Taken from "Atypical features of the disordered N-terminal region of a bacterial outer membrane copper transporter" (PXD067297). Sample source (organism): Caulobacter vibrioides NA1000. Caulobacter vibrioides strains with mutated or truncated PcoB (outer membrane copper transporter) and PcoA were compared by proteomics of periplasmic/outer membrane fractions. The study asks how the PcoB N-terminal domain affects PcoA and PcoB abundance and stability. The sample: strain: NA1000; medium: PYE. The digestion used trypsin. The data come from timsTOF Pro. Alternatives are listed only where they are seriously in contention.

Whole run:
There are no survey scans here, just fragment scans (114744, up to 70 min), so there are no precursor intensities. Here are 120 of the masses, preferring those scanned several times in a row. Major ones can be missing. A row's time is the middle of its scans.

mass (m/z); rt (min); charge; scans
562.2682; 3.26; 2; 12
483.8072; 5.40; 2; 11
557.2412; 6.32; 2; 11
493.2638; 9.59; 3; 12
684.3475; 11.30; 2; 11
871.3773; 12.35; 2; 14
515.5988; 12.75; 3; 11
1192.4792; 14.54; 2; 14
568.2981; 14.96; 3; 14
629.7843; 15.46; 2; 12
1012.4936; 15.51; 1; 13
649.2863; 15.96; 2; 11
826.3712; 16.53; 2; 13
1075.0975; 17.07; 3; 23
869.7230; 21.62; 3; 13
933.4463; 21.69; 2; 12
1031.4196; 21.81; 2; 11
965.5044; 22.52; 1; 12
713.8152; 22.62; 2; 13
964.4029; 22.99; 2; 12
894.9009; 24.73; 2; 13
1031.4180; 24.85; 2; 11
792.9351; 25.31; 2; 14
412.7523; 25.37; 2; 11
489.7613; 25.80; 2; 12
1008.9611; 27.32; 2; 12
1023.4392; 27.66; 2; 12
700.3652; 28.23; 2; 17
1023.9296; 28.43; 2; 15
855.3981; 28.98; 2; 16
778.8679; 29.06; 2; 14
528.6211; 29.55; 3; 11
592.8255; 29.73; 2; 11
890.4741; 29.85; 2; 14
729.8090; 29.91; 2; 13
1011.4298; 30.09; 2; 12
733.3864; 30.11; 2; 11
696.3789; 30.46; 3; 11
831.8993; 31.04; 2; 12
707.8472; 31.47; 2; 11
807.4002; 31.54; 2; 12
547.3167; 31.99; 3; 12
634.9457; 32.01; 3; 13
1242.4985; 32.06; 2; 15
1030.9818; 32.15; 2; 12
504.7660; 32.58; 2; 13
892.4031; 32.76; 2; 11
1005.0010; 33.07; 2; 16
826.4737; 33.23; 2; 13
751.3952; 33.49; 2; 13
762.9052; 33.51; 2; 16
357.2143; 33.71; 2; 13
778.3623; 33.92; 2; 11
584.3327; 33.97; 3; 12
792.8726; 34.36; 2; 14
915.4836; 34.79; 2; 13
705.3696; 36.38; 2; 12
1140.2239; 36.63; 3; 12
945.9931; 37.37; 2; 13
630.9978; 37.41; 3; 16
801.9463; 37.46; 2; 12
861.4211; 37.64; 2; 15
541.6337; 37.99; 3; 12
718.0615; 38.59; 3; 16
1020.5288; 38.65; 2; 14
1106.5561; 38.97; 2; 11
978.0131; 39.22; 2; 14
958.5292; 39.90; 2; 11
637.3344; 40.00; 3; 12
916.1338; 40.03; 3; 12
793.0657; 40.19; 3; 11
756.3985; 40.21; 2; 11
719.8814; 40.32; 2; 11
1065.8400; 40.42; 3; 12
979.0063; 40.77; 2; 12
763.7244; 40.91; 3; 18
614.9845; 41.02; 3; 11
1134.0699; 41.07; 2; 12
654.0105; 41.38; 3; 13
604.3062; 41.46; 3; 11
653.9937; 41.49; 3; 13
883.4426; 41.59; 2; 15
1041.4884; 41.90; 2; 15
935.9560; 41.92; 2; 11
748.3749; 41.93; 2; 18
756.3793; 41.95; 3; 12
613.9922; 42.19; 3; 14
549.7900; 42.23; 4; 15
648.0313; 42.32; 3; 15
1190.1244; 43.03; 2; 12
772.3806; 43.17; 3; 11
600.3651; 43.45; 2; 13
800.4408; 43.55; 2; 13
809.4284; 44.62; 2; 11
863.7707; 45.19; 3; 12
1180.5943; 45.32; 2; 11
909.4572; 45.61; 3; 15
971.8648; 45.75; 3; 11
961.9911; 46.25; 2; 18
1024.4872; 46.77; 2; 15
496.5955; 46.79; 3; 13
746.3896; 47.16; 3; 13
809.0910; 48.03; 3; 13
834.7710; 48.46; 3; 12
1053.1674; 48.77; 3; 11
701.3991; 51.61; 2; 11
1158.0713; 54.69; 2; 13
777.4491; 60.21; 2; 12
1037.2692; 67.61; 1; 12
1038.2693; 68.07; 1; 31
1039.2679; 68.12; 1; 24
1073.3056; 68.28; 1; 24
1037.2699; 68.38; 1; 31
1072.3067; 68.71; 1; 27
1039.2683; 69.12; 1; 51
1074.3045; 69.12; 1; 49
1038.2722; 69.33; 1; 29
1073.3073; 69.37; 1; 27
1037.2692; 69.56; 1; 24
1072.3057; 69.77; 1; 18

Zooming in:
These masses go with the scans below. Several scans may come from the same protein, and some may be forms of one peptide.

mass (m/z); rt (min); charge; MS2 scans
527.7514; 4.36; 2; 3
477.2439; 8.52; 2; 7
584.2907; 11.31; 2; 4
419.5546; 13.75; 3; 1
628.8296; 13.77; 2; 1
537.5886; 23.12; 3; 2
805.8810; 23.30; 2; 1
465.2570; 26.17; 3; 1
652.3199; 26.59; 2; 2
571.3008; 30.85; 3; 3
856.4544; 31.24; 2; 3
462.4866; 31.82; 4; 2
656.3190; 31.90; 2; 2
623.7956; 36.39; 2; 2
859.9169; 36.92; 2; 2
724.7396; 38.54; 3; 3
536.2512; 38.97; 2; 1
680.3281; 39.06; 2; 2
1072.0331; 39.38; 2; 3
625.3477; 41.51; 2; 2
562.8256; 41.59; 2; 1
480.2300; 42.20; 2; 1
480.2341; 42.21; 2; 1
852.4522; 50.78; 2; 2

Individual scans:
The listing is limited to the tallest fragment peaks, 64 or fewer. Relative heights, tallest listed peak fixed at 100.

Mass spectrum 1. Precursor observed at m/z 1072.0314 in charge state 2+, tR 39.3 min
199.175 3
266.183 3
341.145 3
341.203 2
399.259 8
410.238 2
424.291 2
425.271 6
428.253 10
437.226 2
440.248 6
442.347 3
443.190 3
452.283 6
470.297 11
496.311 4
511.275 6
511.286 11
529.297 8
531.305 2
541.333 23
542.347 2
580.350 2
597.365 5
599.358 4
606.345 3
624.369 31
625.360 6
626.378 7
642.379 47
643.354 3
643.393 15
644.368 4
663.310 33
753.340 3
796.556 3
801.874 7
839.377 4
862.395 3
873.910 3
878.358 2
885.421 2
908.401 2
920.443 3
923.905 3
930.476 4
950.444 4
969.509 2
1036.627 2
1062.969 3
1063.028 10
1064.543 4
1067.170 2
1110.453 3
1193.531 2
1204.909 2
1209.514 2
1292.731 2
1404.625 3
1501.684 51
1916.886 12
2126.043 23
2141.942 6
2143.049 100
Peak identities: 663.310 [y5], 1404.625 [y12], 1501.684 [y13 +P], 801.874 [y14^2+ +T], 1916.886 [y18], 399.259 [b4], 470.297 [b5 +A], 541.333 [b6 +A], 642.379 [b7 +T], 452.283 [b5-H2O], 624.369 [b7-H2O], 1063.028 [precursor-H2O^2+], 2143.049 [precursor]
Peptide call: LIATAATPPVVDDTDPEFDR, probability 0.90
Source protein: Oxacillin resistance-associated protein fmtC (CCNA_02127, A0A0H3C9V2)

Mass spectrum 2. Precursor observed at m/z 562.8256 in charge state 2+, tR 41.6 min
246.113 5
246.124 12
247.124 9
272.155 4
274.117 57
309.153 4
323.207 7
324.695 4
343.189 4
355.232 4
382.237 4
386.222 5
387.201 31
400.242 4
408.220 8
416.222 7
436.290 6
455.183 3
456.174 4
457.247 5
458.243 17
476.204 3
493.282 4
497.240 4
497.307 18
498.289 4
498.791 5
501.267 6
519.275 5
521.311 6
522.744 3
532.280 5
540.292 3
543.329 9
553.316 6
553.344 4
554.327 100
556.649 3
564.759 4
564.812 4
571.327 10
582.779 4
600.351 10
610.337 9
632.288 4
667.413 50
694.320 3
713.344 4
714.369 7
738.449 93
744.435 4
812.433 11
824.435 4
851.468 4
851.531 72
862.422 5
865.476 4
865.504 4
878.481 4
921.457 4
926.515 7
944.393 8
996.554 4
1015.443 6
Peak identities: 497.307 [y5], 554.327 [y6 +G], 667.413 [y7 +L], 738.449 [y8 +A], 851.531 [y9 +I], 274.117 [b2 +SW], 387.201 [b3 +I], 458.243 [b4 +A], 571.327 [b5 +L], 553.316 [b5-H2O], 610.337 [b6-H2O], 246.124 [a2], 543.329 [a5], 355.232 [internal IALG]
Peptide call: SWIALGPPVGK, probability 0.99
Source protein: Oxacillin resistance-associated protein fmtC (CCNA_02127, A0A0H3C9V2)

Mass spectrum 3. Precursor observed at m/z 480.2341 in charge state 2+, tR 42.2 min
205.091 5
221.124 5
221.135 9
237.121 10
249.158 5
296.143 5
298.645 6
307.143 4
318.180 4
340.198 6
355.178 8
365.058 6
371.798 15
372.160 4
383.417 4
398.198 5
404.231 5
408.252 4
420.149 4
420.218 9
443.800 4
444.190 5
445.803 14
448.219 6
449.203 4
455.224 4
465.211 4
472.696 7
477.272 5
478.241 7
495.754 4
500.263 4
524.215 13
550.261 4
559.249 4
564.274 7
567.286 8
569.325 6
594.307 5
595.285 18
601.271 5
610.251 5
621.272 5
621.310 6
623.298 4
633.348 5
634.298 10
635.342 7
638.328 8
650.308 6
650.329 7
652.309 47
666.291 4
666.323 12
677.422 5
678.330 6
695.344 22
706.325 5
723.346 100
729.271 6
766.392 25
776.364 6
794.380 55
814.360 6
Peak identities: 237.121 [y2 +AF], 448.219 [b4], 595.285 [b5 +F], 652.309 [b6 +G], 723.346 [b7 +A], 794.380 [b8 +A], 634.298 [b6-H2O], 706.325 [b7-NH3], 776.364 [b8-H2O], 766.392 [a8]
Peptide call: KGDFFGAAF, probability 0.98
Source protein: Aminopeptidase (CCNA_02933, A0A0H3CBT6)

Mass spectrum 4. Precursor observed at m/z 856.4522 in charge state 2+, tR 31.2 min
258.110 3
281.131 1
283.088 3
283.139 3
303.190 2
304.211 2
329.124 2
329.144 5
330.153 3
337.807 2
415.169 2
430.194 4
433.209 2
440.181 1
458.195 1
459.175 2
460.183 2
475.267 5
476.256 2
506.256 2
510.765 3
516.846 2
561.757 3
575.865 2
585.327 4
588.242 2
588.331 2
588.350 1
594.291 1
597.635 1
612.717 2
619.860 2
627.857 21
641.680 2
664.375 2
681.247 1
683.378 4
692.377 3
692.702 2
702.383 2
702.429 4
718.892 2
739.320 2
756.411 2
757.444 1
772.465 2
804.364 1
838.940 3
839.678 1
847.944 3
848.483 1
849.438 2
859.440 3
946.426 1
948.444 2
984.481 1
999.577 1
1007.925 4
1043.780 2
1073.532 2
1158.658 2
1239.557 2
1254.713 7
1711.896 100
Peak identities: 475.267 [y4], 588.350 [y5 +L], 772.465 [y7 +AL], 999.577 [y9 +NL], 1254.713 [y12 +PSA], 627.857 [y12^2+], 692.377 [y13^2+ +E], 756.411 [y15^2+ +GA], 258.110 [b3 +AEG], 329.144 [b4 +A], 458.195 [b5 +E], 683.378 [y13-H2O^2+], 718.892 [y14-H2O^2+], 440.181 [b5-H2O], 430.194 [a5], 847.944 [precursor-NH3^2+], 1711.896 [precursor]
Peptide call: AEGAEPSANLALLGDKR, probability 0.99
Source protein: Oxacillin resistance-associated protein fmtC (CCNA_02127, A0A0H3C9V2)

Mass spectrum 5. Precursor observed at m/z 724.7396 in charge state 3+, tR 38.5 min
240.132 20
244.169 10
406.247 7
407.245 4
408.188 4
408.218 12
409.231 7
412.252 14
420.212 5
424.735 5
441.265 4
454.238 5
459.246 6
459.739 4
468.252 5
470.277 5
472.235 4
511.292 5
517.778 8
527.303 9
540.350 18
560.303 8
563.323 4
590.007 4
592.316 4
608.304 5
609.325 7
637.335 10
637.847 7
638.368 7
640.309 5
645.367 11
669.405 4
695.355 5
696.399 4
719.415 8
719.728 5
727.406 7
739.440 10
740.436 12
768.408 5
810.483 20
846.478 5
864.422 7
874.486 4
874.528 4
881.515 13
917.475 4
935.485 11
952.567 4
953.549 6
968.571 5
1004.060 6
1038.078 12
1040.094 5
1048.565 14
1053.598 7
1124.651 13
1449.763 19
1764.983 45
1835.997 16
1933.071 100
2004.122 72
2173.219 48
Peak identities: no ion series assigned
Peptide call: no reliable match

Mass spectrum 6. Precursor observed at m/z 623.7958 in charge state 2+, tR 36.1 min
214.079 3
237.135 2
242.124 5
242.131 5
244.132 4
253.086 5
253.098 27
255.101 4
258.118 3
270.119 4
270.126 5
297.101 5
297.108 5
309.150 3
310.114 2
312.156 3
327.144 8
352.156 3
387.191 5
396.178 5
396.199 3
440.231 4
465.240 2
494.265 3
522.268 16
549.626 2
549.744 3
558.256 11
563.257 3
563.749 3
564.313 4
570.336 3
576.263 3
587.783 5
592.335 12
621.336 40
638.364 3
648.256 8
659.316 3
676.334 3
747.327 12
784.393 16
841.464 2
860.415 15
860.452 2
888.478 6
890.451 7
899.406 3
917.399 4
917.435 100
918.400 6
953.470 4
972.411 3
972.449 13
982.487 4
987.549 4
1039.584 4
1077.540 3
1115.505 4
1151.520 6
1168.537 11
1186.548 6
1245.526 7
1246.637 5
Peak identities: no ion series assigned
Peptide call: no reliable match

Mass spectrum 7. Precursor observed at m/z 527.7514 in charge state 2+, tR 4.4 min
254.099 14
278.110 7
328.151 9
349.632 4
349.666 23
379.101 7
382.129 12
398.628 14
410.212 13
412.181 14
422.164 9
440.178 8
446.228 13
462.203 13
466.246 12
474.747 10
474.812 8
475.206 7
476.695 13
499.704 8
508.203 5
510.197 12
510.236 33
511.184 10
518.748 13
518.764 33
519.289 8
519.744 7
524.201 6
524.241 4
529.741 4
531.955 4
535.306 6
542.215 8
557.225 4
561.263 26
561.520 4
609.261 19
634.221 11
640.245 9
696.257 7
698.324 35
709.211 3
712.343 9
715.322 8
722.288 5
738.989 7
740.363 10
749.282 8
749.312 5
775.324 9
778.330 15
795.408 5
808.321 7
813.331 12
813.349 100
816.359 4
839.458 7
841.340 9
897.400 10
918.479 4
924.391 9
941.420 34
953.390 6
Peak identities: 446.228 [y4], 561.263 [y5 +D], 698.324 [y6 +H], 349.666 [y6^2+], 813.349 [y7 +D], 941.420 [y8 +Q], 609.261 [b5], 924.391 [y8-NH3], 462.203 [y8-H2O^2+], 518.748 [precursor-H2O^2+]
Peptide call: LQDHDEAAR, probability 0.99
Source protein: Oxacillin resistance-associated protein fmtC (CCNA_02127, A0A0H3C9V2)

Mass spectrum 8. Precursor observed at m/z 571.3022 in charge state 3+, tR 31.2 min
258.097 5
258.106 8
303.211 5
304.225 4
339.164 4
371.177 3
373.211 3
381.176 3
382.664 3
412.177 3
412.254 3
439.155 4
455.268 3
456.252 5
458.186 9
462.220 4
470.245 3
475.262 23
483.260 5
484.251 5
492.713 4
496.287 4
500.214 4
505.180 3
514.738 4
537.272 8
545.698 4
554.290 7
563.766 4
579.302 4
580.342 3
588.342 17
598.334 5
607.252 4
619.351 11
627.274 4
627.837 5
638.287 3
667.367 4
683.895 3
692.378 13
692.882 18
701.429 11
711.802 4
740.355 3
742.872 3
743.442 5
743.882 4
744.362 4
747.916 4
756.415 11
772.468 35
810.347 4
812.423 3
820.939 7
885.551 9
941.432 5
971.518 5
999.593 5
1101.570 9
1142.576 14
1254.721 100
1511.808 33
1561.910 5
Same neutral mass as scan 4, at another charge and at about the same time. Recurring here: scan 4's b5, y4, y5, y7, y9, y12, y13^2+ and y15^2+.
Peak identities: 303.211 [y2 +KR], 475.262 [y4 +GD], 588.342 [y5 +L], 701.429 [y6 +L], 772.468 [y7 +A], 885.551 [y8 +L], 999.593 [y9 +N], 1254.721 [y12 +PSA], 692.378 [y13^2+ +E], 1511.808 [y15 +GA], 756.415 [y15^2+], 820.939 [y16^2+ +E], 258.106 [b3 +AEG], 458.186 [b5 +AE], 619.351 [y12-NH3^2+], 812.423 [y16-NH3^2+], 412.254 [internal NLAL], 554.290 [internal PSANLA], 692.882 [y13^2+ M+1]
Peptide call: AEGAEPSANLALLGDKR, probability 0.99
Source protein: Oxacillin resistance-associated protein fmtC (CCNA_02127, A0A0H3C9V2)

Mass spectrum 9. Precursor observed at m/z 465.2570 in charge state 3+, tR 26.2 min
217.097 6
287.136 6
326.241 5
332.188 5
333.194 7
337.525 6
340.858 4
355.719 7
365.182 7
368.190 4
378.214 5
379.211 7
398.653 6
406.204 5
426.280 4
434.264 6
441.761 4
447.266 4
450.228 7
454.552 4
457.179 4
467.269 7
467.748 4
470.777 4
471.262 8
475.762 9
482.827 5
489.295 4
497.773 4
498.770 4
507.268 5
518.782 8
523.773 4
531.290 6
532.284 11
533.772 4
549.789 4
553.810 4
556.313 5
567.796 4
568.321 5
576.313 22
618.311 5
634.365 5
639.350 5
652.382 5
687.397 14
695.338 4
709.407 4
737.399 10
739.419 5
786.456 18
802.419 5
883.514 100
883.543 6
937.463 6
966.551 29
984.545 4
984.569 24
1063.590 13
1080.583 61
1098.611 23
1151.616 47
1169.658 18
Peak identities: no ion series assigned
Peptide call: unassigned

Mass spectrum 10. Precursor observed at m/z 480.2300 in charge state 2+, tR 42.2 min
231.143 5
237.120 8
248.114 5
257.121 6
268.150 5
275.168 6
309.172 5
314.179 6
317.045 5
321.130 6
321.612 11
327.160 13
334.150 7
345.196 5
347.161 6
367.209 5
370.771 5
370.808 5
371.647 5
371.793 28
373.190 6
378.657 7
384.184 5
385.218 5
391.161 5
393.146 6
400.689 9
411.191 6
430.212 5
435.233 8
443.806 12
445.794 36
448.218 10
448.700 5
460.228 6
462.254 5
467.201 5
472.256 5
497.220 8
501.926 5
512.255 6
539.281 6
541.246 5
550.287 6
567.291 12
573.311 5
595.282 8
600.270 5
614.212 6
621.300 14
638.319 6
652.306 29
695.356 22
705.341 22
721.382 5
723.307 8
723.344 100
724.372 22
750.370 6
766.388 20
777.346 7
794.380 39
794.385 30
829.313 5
Same precursor as scan 3 and at about the same time. Recurring here: scan 3's b4, b5, b6, b7, b8 and y2.
Peak identities: 237.120 [y2 +AF], 512.255 [y5 +FGA], 448.218 [b4], 595.282 [b5 +F], 652.306 [b6 +G], 723.344 [b7 +A], 794.385 [b8 +A], 430.212 [b4-H2O], 705.341 [b7-H2O], 777.346 [b8-NH3], 567.291 [a5], 766.388 [a8]
Peptide call: KGDFFGAAF, probability 0.90
Source protein: Aminopeptidase (CCNA_02933, A0A0H3CBT6)

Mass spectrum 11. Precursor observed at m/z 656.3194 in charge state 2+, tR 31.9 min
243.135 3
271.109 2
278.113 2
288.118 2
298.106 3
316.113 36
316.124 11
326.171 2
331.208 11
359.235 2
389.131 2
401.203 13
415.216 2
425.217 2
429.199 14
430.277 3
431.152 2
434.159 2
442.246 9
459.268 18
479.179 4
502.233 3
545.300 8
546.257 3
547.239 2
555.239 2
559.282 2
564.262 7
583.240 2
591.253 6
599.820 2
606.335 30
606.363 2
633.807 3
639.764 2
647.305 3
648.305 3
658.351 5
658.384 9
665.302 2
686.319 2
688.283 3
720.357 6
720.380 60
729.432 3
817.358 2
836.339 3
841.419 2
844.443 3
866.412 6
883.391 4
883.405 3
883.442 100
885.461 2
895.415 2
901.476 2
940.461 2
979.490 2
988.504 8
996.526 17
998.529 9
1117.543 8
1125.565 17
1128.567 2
Peak identities: 331.208 [y3 +GVR], 459.268 [y4 +Q], 606.335 [y5 +F], 720.380 [y6 +N], 883.442 [y7 +Y], 996.526 [y8 +I], 1125.565 [y9 +E], 316.113 [b3 +GEE], 429.199 [b4 +I], 442.246 [y4-NH3], 866.412 [y7-NH3], 979.490 [y8-NH3], 298.106 [b3-H2O], 836.339 [b7-NH3], 288.118 [a3], 401.203 [a4], 243.135 [internal EI], 278.113 [internal YN]
Peptide call: GEEIYNFQGVR, probability 0.99
Source protein: Oxacillin resistance-associated protein fmtC (CCNA_02127, A0A0H3C9V2)

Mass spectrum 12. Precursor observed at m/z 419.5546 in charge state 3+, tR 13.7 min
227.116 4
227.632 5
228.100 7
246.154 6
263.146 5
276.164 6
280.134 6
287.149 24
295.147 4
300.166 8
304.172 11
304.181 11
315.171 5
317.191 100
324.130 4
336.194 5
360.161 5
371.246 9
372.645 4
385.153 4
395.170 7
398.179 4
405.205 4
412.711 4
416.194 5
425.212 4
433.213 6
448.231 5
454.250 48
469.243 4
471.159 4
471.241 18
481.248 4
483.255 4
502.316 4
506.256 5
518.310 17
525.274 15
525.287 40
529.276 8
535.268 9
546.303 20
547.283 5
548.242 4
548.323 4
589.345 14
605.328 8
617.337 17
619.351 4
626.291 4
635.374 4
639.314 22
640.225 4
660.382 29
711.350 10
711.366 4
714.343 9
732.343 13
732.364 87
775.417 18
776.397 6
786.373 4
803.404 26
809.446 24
Peak identities: 246.154 [y2 +AR], 317.191 [y3 +A], 454.250 [y4 +H], 227.632 [y4^2+], 525.287 [y5 +A], 263.146 [y5^2+], 711.350 [y7 +AD], 304.181 [b2 +FR], 433.213 [b3 +E], 546.303 [b4 +L], 617.337 [b5 +A], 732.364 [b6 +D], 803.404 [b7 +A], 506.256 [b9^2+ +HA], 300.166 [y3-NH3], 287.149 [b2-NH3], 416.194 [b3-NH3], 529.276 [b4-NH3], 714.343 [b6-H2O], 786.373 [b7-NH3], 518.310 [a4], 589.345 [a5], 324.130 [internal DAH]
Peptide call: FRELADAHAAR, probability 0.99
Source protein: Oxacillin resistance-associated protein fmtC (CCNA_02127, A0A0H3C9V2)

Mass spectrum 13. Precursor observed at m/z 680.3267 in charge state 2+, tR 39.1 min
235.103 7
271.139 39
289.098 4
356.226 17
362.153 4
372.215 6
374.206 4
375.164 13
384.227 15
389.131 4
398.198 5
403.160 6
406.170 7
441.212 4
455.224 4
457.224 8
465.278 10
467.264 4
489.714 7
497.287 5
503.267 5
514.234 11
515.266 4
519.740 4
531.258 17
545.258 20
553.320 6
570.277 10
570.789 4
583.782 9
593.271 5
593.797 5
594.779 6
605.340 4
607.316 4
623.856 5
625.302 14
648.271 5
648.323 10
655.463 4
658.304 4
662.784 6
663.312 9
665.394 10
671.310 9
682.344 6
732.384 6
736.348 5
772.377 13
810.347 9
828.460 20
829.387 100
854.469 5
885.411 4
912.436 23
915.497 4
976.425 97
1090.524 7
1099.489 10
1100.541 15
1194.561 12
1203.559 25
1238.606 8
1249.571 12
Peak identities: no ion series assigned
Peptide call: none found

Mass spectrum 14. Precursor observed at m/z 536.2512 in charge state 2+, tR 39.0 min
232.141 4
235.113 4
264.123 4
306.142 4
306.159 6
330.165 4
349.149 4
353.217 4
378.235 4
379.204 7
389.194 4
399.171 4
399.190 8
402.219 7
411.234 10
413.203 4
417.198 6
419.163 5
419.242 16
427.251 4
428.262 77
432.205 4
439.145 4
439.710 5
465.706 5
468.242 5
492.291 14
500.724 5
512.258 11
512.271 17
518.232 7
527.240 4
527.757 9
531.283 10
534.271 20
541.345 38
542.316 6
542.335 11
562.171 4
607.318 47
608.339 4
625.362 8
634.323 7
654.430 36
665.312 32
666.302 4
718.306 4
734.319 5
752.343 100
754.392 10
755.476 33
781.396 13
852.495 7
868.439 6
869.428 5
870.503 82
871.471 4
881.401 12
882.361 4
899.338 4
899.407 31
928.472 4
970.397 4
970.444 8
Peak identities: 306.159 [y2 +MR], 419.242 [y3 +L], 534.271 [y4 +D], 665.312 [y5 +M], 752.343 [y6 +S], 899.407 [y7 +F], 970.444 [y8 +A], 402.219 [y3-NH3], 881.401 [y7-H2O], 527.240 [precursor-H2O^2+], 306.142 [internal AFS]
Peptide call: TAFSMDLMR, probability 0.99
Source protein: Oxacillin resistance-associated protein fmtC (CCNA_02127, A0A0H3C9V2)
Looks chimeric with: SIDTLIPVGR [z=2] - 232.141 [y2], 417.198 [b4], 428.262 [y4], 541.345 [y5], 654.430 [y6], 755.476 [y7], 870.503 [y8]

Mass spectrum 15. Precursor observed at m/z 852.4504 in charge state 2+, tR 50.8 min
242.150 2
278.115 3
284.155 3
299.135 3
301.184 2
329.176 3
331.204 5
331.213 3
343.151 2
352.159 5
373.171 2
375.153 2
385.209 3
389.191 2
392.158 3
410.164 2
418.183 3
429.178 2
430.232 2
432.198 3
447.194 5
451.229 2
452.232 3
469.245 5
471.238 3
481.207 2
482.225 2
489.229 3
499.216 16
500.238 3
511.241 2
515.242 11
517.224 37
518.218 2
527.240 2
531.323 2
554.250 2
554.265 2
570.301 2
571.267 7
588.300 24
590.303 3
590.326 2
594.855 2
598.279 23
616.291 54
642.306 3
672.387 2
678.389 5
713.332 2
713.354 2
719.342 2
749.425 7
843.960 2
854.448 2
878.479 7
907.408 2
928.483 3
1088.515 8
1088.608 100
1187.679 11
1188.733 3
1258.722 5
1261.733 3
Peak identities: 331.213 [y3 +VGR], 531.323 [y5 +SL], 678.389 [y6 +F], 749.425 [y7 +A], 878.479 [y8 +E], 1088.608 [y10 +PL], 1187.679 [y11 +V], 1258.722 [y12 +A], 375.153 [b4], 517.224 [b6 +AA], 616.291 [b7 +V], 713.354 [b8 +P], 499.216 [b6-H2O], 598.279 [b7-H2O], 489.229 [a6], 588.300 [a7], 242.150 [internal AAV]
Peptide call: TGESAAVPLEAFSLVGR, probability 0.99
Source protein: Oxacillin resistance-associated protein fmtC (CCNA_02127, A0A0H3C9V2)

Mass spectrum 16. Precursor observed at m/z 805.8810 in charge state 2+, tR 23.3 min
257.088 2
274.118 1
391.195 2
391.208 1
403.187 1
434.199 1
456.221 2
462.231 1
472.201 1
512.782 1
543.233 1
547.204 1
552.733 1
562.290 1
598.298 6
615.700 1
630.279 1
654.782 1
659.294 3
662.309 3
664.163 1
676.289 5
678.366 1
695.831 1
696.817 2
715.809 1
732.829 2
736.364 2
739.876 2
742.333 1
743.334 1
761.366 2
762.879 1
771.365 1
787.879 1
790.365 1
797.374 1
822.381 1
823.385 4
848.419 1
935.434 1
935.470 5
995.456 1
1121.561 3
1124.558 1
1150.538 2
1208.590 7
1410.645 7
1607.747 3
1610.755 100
Peak identities: 598.298 [y6], 822.381 [y8 +SH], 935.470 [y9 +L], 1121.561 [y10 +W], 1208.590 [y11 +S], 662.309 [y12^2+ +D], 1410.645 [y13 +S], 403.187 [b4], 676.289 [b6 +SW], 1150.538 [b10], 732.829 [b14^2+], 696.817 [y13-H2O^2+], 472.201 [b5-H2O], 771.365 [b7-H2O], 995.456 [b9-H2O], 659.294 [b13-H2O^2+], 797.374 [precursor-NH3^2+], 1610.755 [precursor]
Peptide call: SISDSWLSHHAGGEK, probability 0.99
Source protein: Oxacillin resistance-associated protein fmtC (CCNA_02127, A0A0H3C9V2)

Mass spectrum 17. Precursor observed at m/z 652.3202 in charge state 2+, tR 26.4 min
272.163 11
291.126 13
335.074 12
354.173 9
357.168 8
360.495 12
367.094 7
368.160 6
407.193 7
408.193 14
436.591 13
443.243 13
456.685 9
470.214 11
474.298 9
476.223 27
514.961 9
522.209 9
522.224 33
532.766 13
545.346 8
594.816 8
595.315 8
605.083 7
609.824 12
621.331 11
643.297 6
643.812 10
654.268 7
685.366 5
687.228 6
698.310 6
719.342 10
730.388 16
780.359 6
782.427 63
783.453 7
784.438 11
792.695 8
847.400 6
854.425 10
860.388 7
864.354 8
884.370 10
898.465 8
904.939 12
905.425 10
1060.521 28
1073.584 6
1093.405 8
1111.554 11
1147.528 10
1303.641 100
Peak identities: 685.366 [y5], 782.427 [y6 +P], 1060.521 [y8 +YD], 594.816 [y9^2+ +K], 407.193 [b3 +DKY], 522.224 [b4 +D], 643.812 [precursor-NH3^2+], 1303.641 [precursor], 595.315 [y9^2+ M+1]
Peptide call: DKYDPVWQPR, probability 0.90
Source protein: Oxacillin resistance-associated protein fmtC (CCNA_02127, A0A0H3C9V2)

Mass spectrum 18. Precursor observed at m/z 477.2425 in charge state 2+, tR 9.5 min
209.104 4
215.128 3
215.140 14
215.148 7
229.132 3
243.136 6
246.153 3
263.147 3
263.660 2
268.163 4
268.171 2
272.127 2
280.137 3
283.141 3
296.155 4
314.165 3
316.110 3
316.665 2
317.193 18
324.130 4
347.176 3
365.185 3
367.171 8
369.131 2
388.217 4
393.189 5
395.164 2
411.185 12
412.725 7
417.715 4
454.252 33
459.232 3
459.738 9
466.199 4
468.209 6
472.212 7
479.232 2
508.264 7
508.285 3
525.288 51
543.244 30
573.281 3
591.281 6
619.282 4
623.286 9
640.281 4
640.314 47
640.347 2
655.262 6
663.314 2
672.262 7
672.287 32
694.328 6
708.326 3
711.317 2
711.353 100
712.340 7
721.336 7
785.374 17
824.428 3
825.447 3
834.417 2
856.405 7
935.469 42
Against scan 12, the neutral mass is about 303.17 Da lighter. The peaks in common include scan 12's y2, y3, y4, y5, y5^2+ and y7. Moved by the same mass: scan 12's b4 to 243.136 (b2 here), b5 to 314.165 (b3 here).
Peak identities: 246.153 [y2 +AR], 317.193 [y3 +A], 454.252 [y4 +H], 525.288 [y5 +A], 263.147 [y5^2+], 640.314 [y6 +D], 711.353 [y7 +A], 824.428 [y8 +L], 412.725 [y8^2+], 243.136 [b2 +EL], 314.165 [b3 +A], 708.326 [b7], 229.132 [y2-NH3], 508.264 [y5-NH3], 623.286 [y6-NH3], 694.328 [y7-NH3], 347.176 [y7-H2O^2+], 296.155 [b3-H2O], 411.185 [b4-H2O], 619.282 [b6-H2O], 215.140 [a2], 209.104 [internal AH], 324.130 [internal DAH], 395.164 [internal ADAH]
Peptide call: ELADAHAAR, probability 0.99
Source protein: Oxacillin resistance-associated protein fmtC (CCNA_02127, A0A0H3C9V2)

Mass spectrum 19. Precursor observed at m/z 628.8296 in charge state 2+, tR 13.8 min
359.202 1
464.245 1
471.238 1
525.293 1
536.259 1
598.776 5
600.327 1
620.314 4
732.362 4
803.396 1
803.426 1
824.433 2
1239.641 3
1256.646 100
The same neutral mass as scan 12, at another charge and at about the same time. Shared peaks include that scan's b6, b7 and y5.
Peak identities: 525.293 [y5], 824.433 [y8 +LAD], 732.362 [b6], 803.396 [b7 +A], 620.314 [precursor-NH3^2+], 1256.646 [precursor]
Peptide call: FRELADAHAAR, probability 0.90
Source protein: Oxacillin resistance-associated protein fmtC (CCNA_02127, A0A0H3C9V2)

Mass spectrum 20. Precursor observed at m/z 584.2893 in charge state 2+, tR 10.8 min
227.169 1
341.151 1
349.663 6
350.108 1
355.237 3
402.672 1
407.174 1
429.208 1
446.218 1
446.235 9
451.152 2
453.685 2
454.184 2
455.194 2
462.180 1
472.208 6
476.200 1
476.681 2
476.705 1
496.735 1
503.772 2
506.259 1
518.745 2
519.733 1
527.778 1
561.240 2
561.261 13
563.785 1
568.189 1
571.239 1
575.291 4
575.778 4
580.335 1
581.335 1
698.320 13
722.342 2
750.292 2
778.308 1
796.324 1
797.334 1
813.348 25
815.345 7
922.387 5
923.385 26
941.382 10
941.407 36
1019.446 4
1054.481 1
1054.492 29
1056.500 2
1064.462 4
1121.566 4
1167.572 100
Against scan 7, this peptide measures about 113.08 Da heavier. Shared peaks include that scan's y4, y5, y6, y6^2+, y7 and y8. Shifted by that mass: scan 7's b5 to 722.342 (b6 here).
Peak identities: 446.235 [y4], 561.261 [y5 +D], 698.320 [y6 +H], 349.663 [y6^2+], 813.348 [y7 +D], 407.174 [y7^2+], 941.407 [y8 +Q], 1054.492 [y9 +L], 355.237 [b3 +ILQ], 722.342 [b6 +DHD], 429.208 [y4-NH3], 341.151 [y6-NH3^2+], 796.324 [y7-NH3], 923.385 [y8-H2O], 518.745 [y9-H2O^2+], 575.291 [precursor-H2O^2+], 575.778 [precursor-NH3^2+], 1167.572 [precursor]
Peptide call: ILQDHDEAAR, probability 0.99
Source protein: Oxacillin resistance-associated protein fmtC (CCNA_02127, A0A0H3C9V2)

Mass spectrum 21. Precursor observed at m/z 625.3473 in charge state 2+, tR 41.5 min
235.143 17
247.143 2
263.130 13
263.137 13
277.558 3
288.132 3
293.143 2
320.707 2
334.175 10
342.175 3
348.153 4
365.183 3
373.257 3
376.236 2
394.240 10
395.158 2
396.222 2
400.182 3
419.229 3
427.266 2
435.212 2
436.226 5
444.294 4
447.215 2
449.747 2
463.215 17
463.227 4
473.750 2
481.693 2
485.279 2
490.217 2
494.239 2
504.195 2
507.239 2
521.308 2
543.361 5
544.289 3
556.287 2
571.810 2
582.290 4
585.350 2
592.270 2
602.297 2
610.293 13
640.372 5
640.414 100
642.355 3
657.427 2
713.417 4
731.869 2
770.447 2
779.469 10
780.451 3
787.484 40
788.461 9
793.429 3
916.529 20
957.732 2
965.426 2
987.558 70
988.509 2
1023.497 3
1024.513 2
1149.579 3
Peak identities: 373.257 [y3 +VVR], 444.294 [y4 +A], 543.361 [y5 +V], 640.414 [y6 +P], 320.707 [y6^2+], 787.484 [y7 +F], 394.240 [y7^2+], 916.529 [y8 +E], 987.558 [y9 +A], 263.137 [b2 +YV], 334.175 [b3 +A], 463.215 [b4 +E], 610.293 [b5 +F], 427.266 [y4-NH3], 770.447 [y7-NH3], 485.279 [y9-H2O^2+], 592.270 [b5-H2O], 235.143 [a2], 582.290 [a5], 348.153 [internal AEF]
Peptide call: YVAEFPVAVVR, probability 0.99
Source protein: Oxacillin resistance-associated protein fmtC (CCNA_02127, A0A0H3C9V2)

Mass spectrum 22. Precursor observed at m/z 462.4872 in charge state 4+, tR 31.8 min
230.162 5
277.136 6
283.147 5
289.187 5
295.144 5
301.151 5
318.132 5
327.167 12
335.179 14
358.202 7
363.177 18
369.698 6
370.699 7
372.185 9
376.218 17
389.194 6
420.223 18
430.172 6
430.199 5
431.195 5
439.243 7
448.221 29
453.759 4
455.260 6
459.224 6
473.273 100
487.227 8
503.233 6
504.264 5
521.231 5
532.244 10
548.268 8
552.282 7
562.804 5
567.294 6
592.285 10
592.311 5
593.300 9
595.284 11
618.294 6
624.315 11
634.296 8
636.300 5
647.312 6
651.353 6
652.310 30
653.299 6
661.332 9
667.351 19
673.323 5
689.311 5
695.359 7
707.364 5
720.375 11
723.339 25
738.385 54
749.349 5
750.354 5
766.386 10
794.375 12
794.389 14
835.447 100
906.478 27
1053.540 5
Compared with scan 3, the neutral mass is about 887.47 Da heavier. Recurring here: scan 3's b4, b5, b6, b7 and b8.
Peak identities: 289.187 [y3 +AAK], 376.218 [y4 +S], 473.273 [y5 +P], 667.351 [y7 +GH], 738.385 [y8 +A], 369.698 [y8^2+], 835.447 [y9 +P], 906.478 [y10 +A], 1053.540 [y11 +F], 562.804 [y12^2+ +A], 301.151 [b3 +KGD], 448.221 [b4 +F], 595.284 [b5 +F], 652.310 [b6 +G], 723.339 [b7 +A], 794.389 [b8 +A], 358.202 [y4-H2O], 455.260 [y5-H2O], 592.311 [y6-H2O], 593.300 [y6-NH3], 720.375 [y8-H2O], 431.195 [b4-NH3], 634.296 [b6-H2O], 420.223 [a4], 567.294 [a5], 624.315 [a6], 766.386 [a8], 295.144 [internal FF], 327.167 [internal PSAA], 363.177 [internal PAGH]
Peptide call: KGDFFGAAFAPAGHPSAAK, probability 0.99
Source protein: Aminopeptidase (CCNA_02933, A0A0H3CBT6)

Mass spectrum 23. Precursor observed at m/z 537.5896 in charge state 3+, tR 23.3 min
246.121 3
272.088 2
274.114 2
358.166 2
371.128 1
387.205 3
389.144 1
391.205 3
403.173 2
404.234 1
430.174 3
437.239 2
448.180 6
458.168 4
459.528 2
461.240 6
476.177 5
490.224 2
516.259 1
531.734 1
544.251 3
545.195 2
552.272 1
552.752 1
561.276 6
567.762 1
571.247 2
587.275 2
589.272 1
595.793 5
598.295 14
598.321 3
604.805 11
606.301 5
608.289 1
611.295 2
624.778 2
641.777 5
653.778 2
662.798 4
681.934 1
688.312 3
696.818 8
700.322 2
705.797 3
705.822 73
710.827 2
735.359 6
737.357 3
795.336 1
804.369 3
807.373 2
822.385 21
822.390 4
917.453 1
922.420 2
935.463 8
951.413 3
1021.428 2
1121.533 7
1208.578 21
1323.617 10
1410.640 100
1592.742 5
The same neutral mass as scan 16, in a different charge state and at about the same time. The peaks in common include scan 16's y6, y8, y9, y11 and y13.
Peak identities: 461.240 [y5], 598.295 [y6 +H], 735.359 [y7 +H], 822.385 [y8 +S], 935.463 [y9 +L], 1121.533 [y10 +W], 561.276 [y10^2+], 1208.578 [y11 +S], 604.805 [y11^2+], 1323.617 [y12 +D], 1410.640 [y13 +S], 705.822 [y13^2+], 490.224 [b5], 611.295 [b11^2+], 804.369 [y8-H2O], 917.453 [y9-H2O], 552.272 [y10-H2O^2+], 595.793 [y11-H2O^2+], 696.818 [y13-H2O^2+], 387.205 [internal SWL], 389.144 [internal DSW], 476.177 [internal SDSW]
Peptide call: SISDSWLSHHAGGEK, probability 0.99
Source protein: Oxacillin resistance-associated protein fmtC (CCNA_02127, A0A0H3C9V2)

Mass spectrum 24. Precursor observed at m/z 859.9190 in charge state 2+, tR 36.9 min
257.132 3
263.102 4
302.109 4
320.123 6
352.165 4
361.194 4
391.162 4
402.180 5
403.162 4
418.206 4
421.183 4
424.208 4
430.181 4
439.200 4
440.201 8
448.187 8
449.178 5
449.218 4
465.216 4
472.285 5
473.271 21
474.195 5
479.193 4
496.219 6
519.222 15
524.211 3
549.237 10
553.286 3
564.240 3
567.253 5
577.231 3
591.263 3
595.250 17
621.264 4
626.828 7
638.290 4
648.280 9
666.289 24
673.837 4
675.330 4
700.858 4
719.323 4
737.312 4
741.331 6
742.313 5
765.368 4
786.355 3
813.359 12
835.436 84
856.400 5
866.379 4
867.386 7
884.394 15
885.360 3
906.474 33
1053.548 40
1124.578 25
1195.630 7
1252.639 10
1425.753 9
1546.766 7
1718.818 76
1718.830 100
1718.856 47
Relative to scan 22, this peptide measures about 128.10 Da lighter. Shared peaks include that scan's y5, y9, y10 and y11. Moved by the same mass: scan 22's b4 to 320.123 (b3 here), b6 to 524.211 (b5 here), b7 to 595.250 (b6 here), b8 to 666.289 (b7 here).
Peak identities: 473.271 [y5], 835.436 [y9], 906.474 [y10 +A], 1053.548 [y11 +F], 1124.578 [y12 +A], 1195.630 [y13 +A], 1252.639 [y14 +G], 626.828 [y14^2+], 1546.766 [y16 +FF], 320.123 [b3 +GDF], 524.211 [b5 +FG], 595.250 [b6 +A], 666.289 [b7 +A], 813.359 [b8 +F], 884.394 [b9 +A], 765.368 [y16-NH3^2+], 302.109 [b3-H2O], 449.178 [b4-H2O], 577.231 [b6-H2O], 648.280 [b7-H2O], 866.379 [b9-H2O], 496.219 [a5], 567.253 [a6], 638.290 [a7], 856.400 [a9], 1718.830 [precursor], 263.102 [internal DF], 352.165 [internal FFG]
Peptide call: GDFFGAAFAPAGHPSAAK, probability 0.99
Source protein: Aminopeptidase (CCNA_02933, A0A0H3CBT6)

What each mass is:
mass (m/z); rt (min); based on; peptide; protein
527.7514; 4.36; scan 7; LQDHDEAAR; Oxacillin resistance-associated protein fmtC (A0A0H3C9V2)
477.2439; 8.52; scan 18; ELADAHAAR; Oxacillin resistance-associated protein fmtC (A0A0H3C9V2)
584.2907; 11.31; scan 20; ILQDHDEAAR; Oxacillin resistance-associated protein fmtC (A0A0H3C9V2)
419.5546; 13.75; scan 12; FRELADAHAAR; Oxacillin resistance-associated protein fmtC (A0A0H3C9V2)
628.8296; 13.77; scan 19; FRELADAHAAR; Oxacillin resistance-associated protein fmtC (A0A0H3C9V2)
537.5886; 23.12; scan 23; SISDSWLSHHAGGEK; Oxacillin resistance-associated protein fmtC (A0A0H3C9V2)
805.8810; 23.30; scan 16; SISDSWLSHHAGGEK; Oxacillin resistance-associated protein fmtC (A0A0H3C9V2)
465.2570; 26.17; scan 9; unknown; -
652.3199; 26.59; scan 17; DKYDPVWQPR; Oxacillin resistance-associated protein fmtC (A0A0H3C9V2)
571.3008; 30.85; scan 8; AEGAEPSANLALLGDKR; Oxacillin resistance-associated protein fmtC (A0A0H3C9V2)
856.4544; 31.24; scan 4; AEGAEPSANLALLGDKR; Oxacillin resistance-associated protein fmtC (A0A0H3C9V2)
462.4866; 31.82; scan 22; KGDFFGAAFAPAGHPSAAK; Aminopeptidase (A0A0H3CBT6)
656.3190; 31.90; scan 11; GEEIYNFQGVR; Oxacillin resistance-associated protein fmtC (A0A0H3C9V2)
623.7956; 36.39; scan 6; unknown; -
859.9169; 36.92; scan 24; GDFFGAAFAPAGHPSAAK; Aminopeptidase (A0A0H3CBT6)
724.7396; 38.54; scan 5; unknown; -
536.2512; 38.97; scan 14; TAFSMDLMR; Oxacillin resistance-associated protein fmtC (A0A0H3C9V2)
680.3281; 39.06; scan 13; unknown; -
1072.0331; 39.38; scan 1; LIATAATPPVVDDTDPEFDR; Oxacillin resistance-associated protein fmtC (A0A0H3C9V2)
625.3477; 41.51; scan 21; YVAEFPVAVVR; Oxacillin resistance-associated protein fmtC (A0A0H3C9V2)
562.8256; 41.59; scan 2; SWIALGPPVGK; Oxacillin resistance-associated protein fmtC (A0A0H3C9V2)
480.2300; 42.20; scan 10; KGDFFGAAF; Aminopeptidase (A0A0H3CBT6)
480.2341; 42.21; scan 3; KGDFFGAAF; Aminopeptidase (A0A0H3CBT6)
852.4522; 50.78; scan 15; TGESAAVPLEAFSLVGR; Oxacillin resistance-associated protein fmtC (A0A0H3C9V2)

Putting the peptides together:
- Scans 1, 2, 4, 7, 8, 11, 12, 14, 15, 16, 17, 18, 19, 20, 21 and 23: 13 peptides of Oxacillin resistance-associated protein fmtC (CCNA_02127, A0A0H3C9V2). These scans cover residues 171-180, 200-219, 227-243, 262-272, 283-293, 317-333, 369-383, 394-404, 422-430, 489-499 and 503-512 of its 553 residues.
- Scans 3, 10, 22 and 24: 3 peptides of Aminopeptidase (CCNA_02933, A0A0H3CBT6). These scans cover residues 553-571 of its 571 residues.